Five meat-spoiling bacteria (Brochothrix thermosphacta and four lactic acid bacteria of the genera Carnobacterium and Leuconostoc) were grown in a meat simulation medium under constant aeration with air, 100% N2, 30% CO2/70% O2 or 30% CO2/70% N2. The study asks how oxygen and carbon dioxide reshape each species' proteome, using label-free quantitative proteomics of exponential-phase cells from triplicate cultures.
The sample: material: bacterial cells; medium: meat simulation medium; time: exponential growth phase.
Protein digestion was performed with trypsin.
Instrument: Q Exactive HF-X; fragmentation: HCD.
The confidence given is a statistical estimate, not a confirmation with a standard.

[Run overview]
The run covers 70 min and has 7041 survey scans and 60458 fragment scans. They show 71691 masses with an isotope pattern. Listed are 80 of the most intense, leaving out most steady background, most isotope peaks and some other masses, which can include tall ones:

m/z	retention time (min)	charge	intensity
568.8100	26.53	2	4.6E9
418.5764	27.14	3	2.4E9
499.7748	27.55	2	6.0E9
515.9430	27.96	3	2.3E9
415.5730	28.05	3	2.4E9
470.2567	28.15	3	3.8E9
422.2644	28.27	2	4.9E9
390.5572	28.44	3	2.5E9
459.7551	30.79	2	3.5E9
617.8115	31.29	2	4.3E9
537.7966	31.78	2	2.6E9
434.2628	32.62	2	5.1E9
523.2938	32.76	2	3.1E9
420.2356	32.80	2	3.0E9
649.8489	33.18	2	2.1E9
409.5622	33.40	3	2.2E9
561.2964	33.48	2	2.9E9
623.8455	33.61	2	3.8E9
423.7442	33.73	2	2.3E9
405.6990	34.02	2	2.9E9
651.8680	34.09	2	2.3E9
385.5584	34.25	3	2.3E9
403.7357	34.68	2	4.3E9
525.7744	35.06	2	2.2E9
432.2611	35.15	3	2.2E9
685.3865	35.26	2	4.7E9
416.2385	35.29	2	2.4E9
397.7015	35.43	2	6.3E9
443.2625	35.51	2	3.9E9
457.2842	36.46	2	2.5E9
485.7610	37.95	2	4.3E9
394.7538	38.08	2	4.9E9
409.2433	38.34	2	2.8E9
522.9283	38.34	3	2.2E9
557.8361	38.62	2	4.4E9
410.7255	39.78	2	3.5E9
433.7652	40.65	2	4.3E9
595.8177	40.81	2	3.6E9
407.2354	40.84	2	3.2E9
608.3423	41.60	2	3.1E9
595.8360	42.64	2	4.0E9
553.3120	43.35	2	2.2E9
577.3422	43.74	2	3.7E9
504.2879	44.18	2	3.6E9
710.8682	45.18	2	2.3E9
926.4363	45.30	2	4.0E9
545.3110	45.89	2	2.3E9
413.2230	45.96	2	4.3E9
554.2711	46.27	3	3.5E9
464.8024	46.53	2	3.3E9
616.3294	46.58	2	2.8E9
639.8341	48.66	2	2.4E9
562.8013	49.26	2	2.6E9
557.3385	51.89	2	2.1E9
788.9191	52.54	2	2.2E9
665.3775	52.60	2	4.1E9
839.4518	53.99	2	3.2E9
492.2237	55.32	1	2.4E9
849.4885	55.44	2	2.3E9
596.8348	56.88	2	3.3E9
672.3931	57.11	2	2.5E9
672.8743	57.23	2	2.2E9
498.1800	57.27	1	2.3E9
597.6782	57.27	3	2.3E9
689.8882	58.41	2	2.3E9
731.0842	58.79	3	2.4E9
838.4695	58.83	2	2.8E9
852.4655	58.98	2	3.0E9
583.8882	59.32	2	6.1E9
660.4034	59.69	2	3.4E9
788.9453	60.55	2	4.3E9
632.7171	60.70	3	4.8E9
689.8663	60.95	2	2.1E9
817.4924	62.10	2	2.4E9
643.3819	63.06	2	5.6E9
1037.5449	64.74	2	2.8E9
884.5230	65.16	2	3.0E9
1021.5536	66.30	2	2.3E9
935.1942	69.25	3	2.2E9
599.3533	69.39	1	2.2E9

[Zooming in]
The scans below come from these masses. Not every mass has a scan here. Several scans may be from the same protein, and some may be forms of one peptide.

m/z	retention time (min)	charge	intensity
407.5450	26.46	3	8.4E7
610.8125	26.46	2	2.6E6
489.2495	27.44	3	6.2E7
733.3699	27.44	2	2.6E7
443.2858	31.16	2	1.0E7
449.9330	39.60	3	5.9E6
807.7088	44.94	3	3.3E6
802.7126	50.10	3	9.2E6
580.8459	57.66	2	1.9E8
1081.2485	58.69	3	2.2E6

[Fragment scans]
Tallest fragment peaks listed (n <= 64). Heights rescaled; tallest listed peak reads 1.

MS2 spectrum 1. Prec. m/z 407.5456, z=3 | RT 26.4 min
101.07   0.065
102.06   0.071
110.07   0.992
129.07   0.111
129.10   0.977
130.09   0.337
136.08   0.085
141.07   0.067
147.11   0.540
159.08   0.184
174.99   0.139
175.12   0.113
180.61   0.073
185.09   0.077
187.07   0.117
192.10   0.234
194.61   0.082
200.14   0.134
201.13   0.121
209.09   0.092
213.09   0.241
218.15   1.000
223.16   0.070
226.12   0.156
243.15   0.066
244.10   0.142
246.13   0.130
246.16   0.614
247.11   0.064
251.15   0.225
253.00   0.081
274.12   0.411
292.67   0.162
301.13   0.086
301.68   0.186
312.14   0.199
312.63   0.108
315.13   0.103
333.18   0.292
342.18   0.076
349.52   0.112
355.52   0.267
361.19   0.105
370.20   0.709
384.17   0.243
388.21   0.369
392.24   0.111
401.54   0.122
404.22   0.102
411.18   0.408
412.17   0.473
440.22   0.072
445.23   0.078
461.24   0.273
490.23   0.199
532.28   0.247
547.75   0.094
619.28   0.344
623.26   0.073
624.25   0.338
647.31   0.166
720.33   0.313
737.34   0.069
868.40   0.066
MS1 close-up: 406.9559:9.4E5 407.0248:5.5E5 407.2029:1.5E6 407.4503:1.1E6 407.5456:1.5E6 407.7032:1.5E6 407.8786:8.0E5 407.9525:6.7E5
Peptide call: HIHITEEDAR
Confidence: almost certain
From: Phosphate propanoyltransferase (BTBSAS_20037, A0A1D2KHY3)
Assigned peaks: 110.07 -> immonium H, 370.20 -> b3-H2O, 246.16 -> y2, 388.21 -> b3, 619.28 -> y5, 720.33 -> y6, 251.15 -> b2, 490.23 -> y4, 301.68 -> b5++, 292.67 -> b5-H2O++, 401.54 -> precursor-H2O+++, 175.12 -> y1, 361.19 -> y3, 194.61 -> b3++, 102.06 -> immonium E, 223.16 -> a2

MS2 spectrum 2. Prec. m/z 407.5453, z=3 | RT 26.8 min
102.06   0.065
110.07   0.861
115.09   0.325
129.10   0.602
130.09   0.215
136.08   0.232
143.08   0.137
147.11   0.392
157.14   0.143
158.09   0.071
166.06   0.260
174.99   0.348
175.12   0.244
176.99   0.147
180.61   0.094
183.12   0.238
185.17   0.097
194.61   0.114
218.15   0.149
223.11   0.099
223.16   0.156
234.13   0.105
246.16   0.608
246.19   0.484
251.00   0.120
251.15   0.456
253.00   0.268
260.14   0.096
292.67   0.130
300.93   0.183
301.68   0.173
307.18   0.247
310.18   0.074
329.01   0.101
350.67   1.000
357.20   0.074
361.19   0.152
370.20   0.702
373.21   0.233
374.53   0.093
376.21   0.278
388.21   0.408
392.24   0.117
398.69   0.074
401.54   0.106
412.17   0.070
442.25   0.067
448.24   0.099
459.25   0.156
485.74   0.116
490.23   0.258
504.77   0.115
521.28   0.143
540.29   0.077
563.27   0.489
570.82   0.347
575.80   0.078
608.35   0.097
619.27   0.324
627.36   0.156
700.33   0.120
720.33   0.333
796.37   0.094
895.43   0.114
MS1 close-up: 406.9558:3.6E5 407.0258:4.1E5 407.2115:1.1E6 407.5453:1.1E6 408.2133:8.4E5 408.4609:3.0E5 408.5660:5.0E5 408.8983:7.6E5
The same precursor as scan 1 and at about the same time. Recurring here: scan 1's b3++, b5++, y1, y2, y3, y4, y5 and y6.
Peptide call: HIHITEEDAR
Confidence: almost certain
From: Phosphate propanoyltransferase (BTBSAS_20037, A0A1D2KHY3)
Assigned peaks: 110.07 -> immonium H, 370.20 -> b3-H2O, 246.16 -> y2, 251.15 -> b2, 388.21 -> b3, 720.33 -> y6, 619.27 -> y5, 490.23 -> y4, 175.12 -> y1, 301.68 -> b5++, 223.16 -> a2, 361.19 -> y3, 292.67 -> b5-H2O++, 485.74 -> y8++, 194.61 -> b3++, 401.54 -> precursor-H2O+++, 357.20 -> b6-H2O++, 158.09 -> y1-NH3, 102.06 -> immonium E

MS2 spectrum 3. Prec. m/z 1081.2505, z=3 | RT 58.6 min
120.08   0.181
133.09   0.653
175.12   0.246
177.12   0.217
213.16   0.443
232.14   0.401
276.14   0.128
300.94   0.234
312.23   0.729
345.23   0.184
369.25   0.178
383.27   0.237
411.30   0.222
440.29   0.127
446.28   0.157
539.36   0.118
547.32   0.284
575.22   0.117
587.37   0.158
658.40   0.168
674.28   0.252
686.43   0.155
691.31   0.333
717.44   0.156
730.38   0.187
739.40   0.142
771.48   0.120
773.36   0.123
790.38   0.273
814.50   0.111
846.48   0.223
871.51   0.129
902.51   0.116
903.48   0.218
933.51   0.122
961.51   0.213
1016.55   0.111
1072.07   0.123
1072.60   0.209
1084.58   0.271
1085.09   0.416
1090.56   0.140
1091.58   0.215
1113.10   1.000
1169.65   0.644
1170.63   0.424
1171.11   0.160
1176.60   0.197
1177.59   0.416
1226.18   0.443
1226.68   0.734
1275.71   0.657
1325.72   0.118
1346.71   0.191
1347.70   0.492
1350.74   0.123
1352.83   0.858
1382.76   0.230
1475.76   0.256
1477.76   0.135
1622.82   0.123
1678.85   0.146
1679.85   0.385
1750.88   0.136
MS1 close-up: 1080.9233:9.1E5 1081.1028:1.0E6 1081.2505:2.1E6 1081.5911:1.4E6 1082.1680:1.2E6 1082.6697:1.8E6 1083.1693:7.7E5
Peptide call: NSFQN[+0.9840]VVILGPERPAAQVEVSATDATSLGLR at M+1
Confidence: more likely than not
Also possible: N[+0.9840]SFQNVVILGPERPAAQVEVSATDATSLGLR at M+1 [less likely]
From: Phosphate propanoyltransferase (BTBSAS_20037, A0A1D2KHY3)
Assigned peaks, assuming the first: 1113.10 -> y22++, 1226.68 -> y24++ 13C, 312.23 -> internal-VVI, 1275.71 -> y25++, 1169.65 -> y23++, 1226.18 -> y24++, 1170.63 -> b11, 1085.09 -> y21++ 13C, 691.31 -> b6, 790.38 -> b7, 1084.58 -> y21++, 674.28 -> b6-NH3, 175.12 -> y1, 1382.76 -> y27++, 1091.58 -> y11, 345.23 -> y3, 120.08 -> immonium F, 717.44 -> y7, 773.36 -> b7-NH3, 933.51 -> y9, 575.22 -> b5-NH3, 1016.55 -> b9

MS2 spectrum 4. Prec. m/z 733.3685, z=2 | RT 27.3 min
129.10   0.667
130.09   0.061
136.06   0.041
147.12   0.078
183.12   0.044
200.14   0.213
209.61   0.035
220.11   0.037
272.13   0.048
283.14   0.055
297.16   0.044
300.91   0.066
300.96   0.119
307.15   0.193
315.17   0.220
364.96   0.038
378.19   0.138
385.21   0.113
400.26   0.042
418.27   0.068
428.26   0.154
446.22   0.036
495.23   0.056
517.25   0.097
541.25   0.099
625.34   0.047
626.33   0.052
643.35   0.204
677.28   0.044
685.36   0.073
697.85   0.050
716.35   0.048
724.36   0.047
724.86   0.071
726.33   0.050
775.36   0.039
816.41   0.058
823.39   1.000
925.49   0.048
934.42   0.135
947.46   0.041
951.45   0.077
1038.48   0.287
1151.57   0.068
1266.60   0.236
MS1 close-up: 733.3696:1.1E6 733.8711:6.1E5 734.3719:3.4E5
Peptide call: AKDLSQPGQYAC[+57.0215]K
Confidence: almost certain
From: Phosphate propanoyltransferase (BTBSAS_20037, A0A1D2KHY3)
Assigned peaks: 823.39 -> y7, 129.10 -> y1-H2O, 1038.48 -> y9, 1266.60 -> y11, 315.17 -> b3, 200.14 -> b2, 643.35 -> b6, 307.15 -> y2, 428.26 -> b4, 378.19 -> y3, 934.42 -> y8-NH3, 541.25 -> y4, 517.25 -> internal-PGQYA, 147.12 -> y1, 951.45 -> y8, 724.86 -> precursor-NH3++, 1151.57 -> y10, 130.09 -> y1-NH3, 283.14 -> internal-QPG, 626.33 -> b6-NH3, 697.85 -> y12++, 726.33 -> y6, 925.49 -> b9, 625.34 -> b6-H2O, 183.12 -> b2-NH3, 297.16 -> b3-H2O, 677.28 -> internal-PGQYAC[+57.0215], 400.26 -> a4

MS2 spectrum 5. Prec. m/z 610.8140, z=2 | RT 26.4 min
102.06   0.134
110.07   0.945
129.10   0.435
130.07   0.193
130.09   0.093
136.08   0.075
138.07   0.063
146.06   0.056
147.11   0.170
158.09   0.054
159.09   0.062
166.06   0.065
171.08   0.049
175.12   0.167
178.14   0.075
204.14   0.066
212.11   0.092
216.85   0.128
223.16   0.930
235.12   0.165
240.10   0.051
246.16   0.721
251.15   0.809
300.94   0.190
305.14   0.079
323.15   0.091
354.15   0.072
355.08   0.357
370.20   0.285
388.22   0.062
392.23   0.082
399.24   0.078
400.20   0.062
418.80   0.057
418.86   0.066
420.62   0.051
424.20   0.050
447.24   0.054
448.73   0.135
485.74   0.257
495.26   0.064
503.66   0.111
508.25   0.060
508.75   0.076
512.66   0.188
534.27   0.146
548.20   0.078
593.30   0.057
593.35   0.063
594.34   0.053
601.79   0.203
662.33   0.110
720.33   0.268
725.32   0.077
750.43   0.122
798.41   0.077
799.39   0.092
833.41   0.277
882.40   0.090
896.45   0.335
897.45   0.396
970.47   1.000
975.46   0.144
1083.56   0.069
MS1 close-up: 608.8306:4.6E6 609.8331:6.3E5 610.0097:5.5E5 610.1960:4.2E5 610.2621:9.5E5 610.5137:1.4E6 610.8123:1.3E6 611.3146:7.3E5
Same neutral mass as scan 2, in a different charge state and at about the same time. Shared peaks include scan 2's b2, y1, y2, y6 and y8++.
Peptide call: HIHITEEDAR
Confidence: almost certain
From: Phosphate propanoyltransferase (BTBSAS_20037, A0A1D2KHY3)
Assigned peaks: 970.47 -> y8, 110.07 -> immonium H, 223.16 -> a2, 251.15 -> b2, 246.16 -> y2, 370.20 -> b3-H2O, 833.41 -> y7, 720.33 -> y6, 485.74 -> y8++, 175.12 -> y1, 975.46 -> b8, 102.06 -> immonium E, 1083.56 -> y9, 158.09 -> y1-NH3

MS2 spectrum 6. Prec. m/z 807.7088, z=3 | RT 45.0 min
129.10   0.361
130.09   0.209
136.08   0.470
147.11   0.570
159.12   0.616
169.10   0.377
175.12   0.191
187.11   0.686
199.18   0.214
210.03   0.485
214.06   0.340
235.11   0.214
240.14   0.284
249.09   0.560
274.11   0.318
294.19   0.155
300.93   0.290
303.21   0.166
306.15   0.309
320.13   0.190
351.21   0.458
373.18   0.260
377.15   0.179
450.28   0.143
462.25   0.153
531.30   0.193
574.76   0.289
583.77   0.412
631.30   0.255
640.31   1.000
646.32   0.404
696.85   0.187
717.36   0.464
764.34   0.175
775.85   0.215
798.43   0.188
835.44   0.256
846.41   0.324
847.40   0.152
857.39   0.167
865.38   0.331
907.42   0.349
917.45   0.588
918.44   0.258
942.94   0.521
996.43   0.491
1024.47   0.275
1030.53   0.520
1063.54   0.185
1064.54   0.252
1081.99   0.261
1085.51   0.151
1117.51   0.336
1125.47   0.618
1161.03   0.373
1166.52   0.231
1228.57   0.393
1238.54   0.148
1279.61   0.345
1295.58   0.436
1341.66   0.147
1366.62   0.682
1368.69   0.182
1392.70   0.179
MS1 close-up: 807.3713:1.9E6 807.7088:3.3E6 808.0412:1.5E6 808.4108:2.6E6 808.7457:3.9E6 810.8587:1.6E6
Peptide call: VSADYATSM[+15.9949]HIDYDEANAVGFK at M+1
Confidence: highly likely
From: Phosphate propanoyltransferase (BTBSAS_20037, A0A1D2KHY3)
Assigned peaks: 187.11 -> b2, 159.12 -> a2, 147.11 -> y1, 942.94 -> y17++, 136.08 -> immonium Y, 351.21 -> y3, 1228.57 -> y11, 169.10 -> b2-H2O, 1161.03 -> y21++, 129.10 -> y1-H2O, 907.42 -> y16++, 1117.51 -> y20++, 274.11 -> internal-SAD, 240.14 -> b3-H2O, 1024.47 -> y18++, 1081.99 -> y19++, 373.18 -> b4, 835.44 -> y8, 130.09 -> y1-NH3, 294.19 -> y2, 1085.51 -> y20-CH4SO++, 1341.66 -> y12, 450.28 -> y4

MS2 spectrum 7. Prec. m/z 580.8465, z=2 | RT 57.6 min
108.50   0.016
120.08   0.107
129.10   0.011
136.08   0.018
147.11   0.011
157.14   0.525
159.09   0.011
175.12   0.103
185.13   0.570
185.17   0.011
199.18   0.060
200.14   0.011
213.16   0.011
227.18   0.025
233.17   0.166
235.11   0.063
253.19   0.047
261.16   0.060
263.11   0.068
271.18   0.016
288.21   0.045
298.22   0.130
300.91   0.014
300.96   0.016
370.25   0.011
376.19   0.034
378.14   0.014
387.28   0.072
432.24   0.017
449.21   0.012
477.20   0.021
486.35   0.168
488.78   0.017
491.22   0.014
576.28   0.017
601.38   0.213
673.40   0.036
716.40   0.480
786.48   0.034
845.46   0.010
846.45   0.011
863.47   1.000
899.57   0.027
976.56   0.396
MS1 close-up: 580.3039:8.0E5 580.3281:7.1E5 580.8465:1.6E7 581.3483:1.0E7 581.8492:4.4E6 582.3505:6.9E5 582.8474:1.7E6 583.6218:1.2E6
Peptide call: ALIFDDVVIR
Confidence: almost certain
From: Phosphate propanoyltransferase (BTBSAS_20037, A0A1D2KHY3)
Assigned peaks: 863.47 -> y7, 185.13 -> b2, 157.14 -> a2, 716.40 -> y6, 976.56 -> y8, 601.38 -> y5, 486.35 -> y4, 233.17 -> internal-IF-CO, 298.22 -> b3, 120.08 -> immonium F, 175.12 -> y1, 387.28 -> y3, 263.11 -> internal-FD, 235.11 -> internal-FD-CO, 261.16 -> internal-IF, 199.18 -> internal-LI-CO, 288.21 -> y2, 376.19 -> internal-IFD, 227.18 -> internal-LI, 477.20 -> internal-FDDV, 432.24 -> y7++, 488.78 -> y8++, 271.18 -> y2-NH3, 378.14 -> internal-FDD, 491.22 -> internal-IFDD, 213.16 -> internal-VI, 185.17 -> internal-VI-CO, 846.45 -> y7-NH3, 370.25 -> y3-NH3, 845.46 -> y7-H2O

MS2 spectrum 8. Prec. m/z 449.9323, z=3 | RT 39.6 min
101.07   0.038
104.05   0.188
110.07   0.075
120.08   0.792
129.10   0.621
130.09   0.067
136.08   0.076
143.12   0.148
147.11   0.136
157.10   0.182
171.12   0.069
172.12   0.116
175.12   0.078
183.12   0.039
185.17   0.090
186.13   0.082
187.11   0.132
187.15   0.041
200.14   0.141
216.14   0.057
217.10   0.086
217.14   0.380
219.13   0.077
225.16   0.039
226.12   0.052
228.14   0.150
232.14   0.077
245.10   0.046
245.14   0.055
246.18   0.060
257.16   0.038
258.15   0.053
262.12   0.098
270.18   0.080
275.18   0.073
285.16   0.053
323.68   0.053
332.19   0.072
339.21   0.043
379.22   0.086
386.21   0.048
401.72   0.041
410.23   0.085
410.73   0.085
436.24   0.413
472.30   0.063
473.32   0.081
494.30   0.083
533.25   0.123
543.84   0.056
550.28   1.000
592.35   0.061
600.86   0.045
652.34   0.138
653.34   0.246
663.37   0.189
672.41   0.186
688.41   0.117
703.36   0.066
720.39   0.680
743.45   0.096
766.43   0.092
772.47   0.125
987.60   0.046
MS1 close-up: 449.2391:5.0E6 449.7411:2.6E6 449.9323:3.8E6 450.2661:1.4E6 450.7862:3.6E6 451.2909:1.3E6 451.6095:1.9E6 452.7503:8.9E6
Peptide call: FNVSKGEIVQVK
Confidence: almost certain
From: Phosphate propanoyltransferase (BTBSAS_20037, A0A1D2KHY3)
Assigned peaks: 120.08 -> immonium F, 129.10 -> y1-H2O, 147.11 -> y1, 772.47 -> y7, 262.12 -> b2, 494.30 -> y9++, 473.32 -> y4, 130.09 -> y1-NH3, 592.35 -> y11-NH3++, 246.18 -> y2, 543.84 -> y10++, 245.10 -> b2-NH3, 987.60 -> y9, 600.86 -> y11++, 101.07 -> immonium Q

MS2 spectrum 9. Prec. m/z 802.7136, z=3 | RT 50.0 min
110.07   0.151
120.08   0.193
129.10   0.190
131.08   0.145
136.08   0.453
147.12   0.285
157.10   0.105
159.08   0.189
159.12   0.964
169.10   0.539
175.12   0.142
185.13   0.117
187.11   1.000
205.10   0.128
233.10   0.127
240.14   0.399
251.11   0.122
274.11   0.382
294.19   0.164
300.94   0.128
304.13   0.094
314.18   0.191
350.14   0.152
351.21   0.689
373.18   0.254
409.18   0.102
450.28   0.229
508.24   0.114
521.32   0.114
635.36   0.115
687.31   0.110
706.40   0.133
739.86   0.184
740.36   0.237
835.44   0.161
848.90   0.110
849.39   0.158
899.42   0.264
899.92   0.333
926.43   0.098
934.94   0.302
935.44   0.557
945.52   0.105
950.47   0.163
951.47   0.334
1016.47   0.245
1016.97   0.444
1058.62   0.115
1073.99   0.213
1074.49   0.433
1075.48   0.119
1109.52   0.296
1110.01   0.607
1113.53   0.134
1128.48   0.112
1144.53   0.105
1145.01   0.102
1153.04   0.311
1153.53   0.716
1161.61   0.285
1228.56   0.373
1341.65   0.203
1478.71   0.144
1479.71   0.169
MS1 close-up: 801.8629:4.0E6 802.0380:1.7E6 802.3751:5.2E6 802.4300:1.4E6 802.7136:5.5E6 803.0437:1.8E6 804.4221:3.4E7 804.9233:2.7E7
Peptide call: VSADYATSMHIDYDEANAVGFK at M+2
Confidence: almost certain
From: Phosphate propanoyltransferase (BTBSAS_20037, A0A1D2KHY3)
Assigned peaks: 187.11 -> b2, 159.12 -> a2, 351.21 -> y3, 1110.01 -> y20++ 13C, 935.44 -> y17++ 13C, 169.10 -> b2-H2O, 136.08 -> immonium Y, 1016.97 -> y18++ 13C, 1074.49 -> y19++ 13C, 240.14 -> b3-H2O, 274.11 -> internal-SAD, 1228.56 -> y11, 951.47 -> y9 13C, 899.92 -> y16++ 13C, 934.94 -> y17++, 1109.52 -> y20++, 147.12 -> y1, 899.42 -> y16++, 373.18 -> b4, 1016.47 -> y18++, 740.36 -> y13++ 13C, 450.28 -> y4, 1073.99 -> y19++, 1341.65 -> y12, 120.08 -> immonium F, 129.10 -> y1-H2O, 159.08 -> internal-SA, 739.86 -> y13++, 1479.71 -> y13 13C, 294.19 -> y2, 950.47 -> y9, 835.44 -> y8, 350.14 -> internal-ADY, 110.07 -> immonium H, 131.08 -> internal-SA-CO, 1478.71 -> y13, 1113.53 -> y10, 706.40 -> y7, 635.36 -> y6, 521.32 -> y5, 848.90 -> y15++, 157.10 -> internal-VG, 926.43 -> y17-NH3++

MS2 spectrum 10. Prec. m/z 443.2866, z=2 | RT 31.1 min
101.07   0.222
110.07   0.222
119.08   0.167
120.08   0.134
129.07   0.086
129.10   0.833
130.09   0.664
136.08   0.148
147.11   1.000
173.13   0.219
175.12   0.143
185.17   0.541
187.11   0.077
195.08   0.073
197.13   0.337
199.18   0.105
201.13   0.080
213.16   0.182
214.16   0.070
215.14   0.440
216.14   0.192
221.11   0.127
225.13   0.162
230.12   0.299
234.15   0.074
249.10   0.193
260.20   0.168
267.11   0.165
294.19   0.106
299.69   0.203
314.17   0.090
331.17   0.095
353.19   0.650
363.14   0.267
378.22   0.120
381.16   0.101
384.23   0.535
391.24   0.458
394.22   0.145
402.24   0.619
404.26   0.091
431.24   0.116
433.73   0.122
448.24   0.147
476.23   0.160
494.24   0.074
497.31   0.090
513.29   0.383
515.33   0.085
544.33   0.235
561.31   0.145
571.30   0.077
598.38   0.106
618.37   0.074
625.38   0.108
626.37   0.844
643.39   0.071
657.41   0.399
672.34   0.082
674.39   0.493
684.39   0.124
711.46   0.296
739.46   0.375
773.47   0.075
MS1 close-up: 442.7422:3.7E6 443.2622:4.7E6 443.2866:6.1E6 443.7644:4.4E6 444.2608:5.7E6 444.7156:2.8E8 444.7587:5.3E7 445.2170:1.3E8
Peptide call: GIRGEIIK
Confidence: more likely than not
From: Phosphate propanoyltransferase (BTBSAS_20037, A0A1D2KHY3), if the peptide is right
Assigned peaks: 147.11 -> y1, 626.37 -> b6, 129.10 -> y1-H2O, 130.09 -> y1-NH3, 513.29 -> b5, 739.46 -> b7, 711.46 -> a7, 260.20 -> y2, 598.38 -> a6
Likely interfering peptide: EHNIPFK, charge 2, m/z 442.74; its peaks: 267.11 -> b2, 294.19 -> y2, 381.16 -> b3, 391.24 -> y3, 494.24 -> b4, 618.37 -> y5

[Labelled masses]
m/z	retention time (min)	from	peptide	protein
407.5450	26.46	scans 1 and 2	HIHITEEDAR	Phosphate propanoyltransferase (A0A1D2KHY3)
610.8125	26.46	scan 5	HIHITEEDAR	Phosphate propanoyltransferase (A0A1D2KHY3)
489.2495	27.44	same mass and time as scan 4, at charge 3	AKDLSQPGQYAC[+57.0215]K	Phosphate propanoyltransferase (A0A1D2KHY3)
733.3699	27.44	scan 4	AKDLSQPGQYAC[+57.0215]K	Phosphate propanoyltransferase (A0A1D2KHY3)
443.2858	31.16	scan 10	GIRGEIIK (uncertain)	Phosphate propanoyltransferase (A0A1D2KHY3), if the peptide is right
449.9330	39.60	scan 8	FNVSKGEIVQVK	Phosphate propanoyltransferase (A0A1D2KHY3)
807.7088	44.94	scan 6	VSADYATSM[+15.9949]HIDYDEANAVGFK at M+1	Phosphate propanoyltransferase (A0A1D2KHY3)
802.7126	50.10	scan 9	VSADYATSMHIDYDEANAVGFK at M+2	Phosphate propanoyltransferase (A0A1D2KHY3)
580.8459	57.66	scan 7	ALIFDDVVIR	Phosphate propanoyltransferase (A0A1D2KHY3)
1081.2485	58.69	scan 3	NSFQN[+0.9840]VVILGPERPAAQVEVSATDATSLGLR at M+1 (uncertain)	Phosphate propanoyltransferase (A0A1D2KHY3)

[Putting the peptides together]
- Scans 1, 2, 3, 4, 5, 6, 7, 8 and 9: 6 peptides of Phosphate propanoyltransferase (BTBSAS_20037, A0A1D2KHY3). These scans cover residues 51-63, 73-103, 139-148, 150-161 and 167-198 of its 211 residues. Scan 10 may belong here too.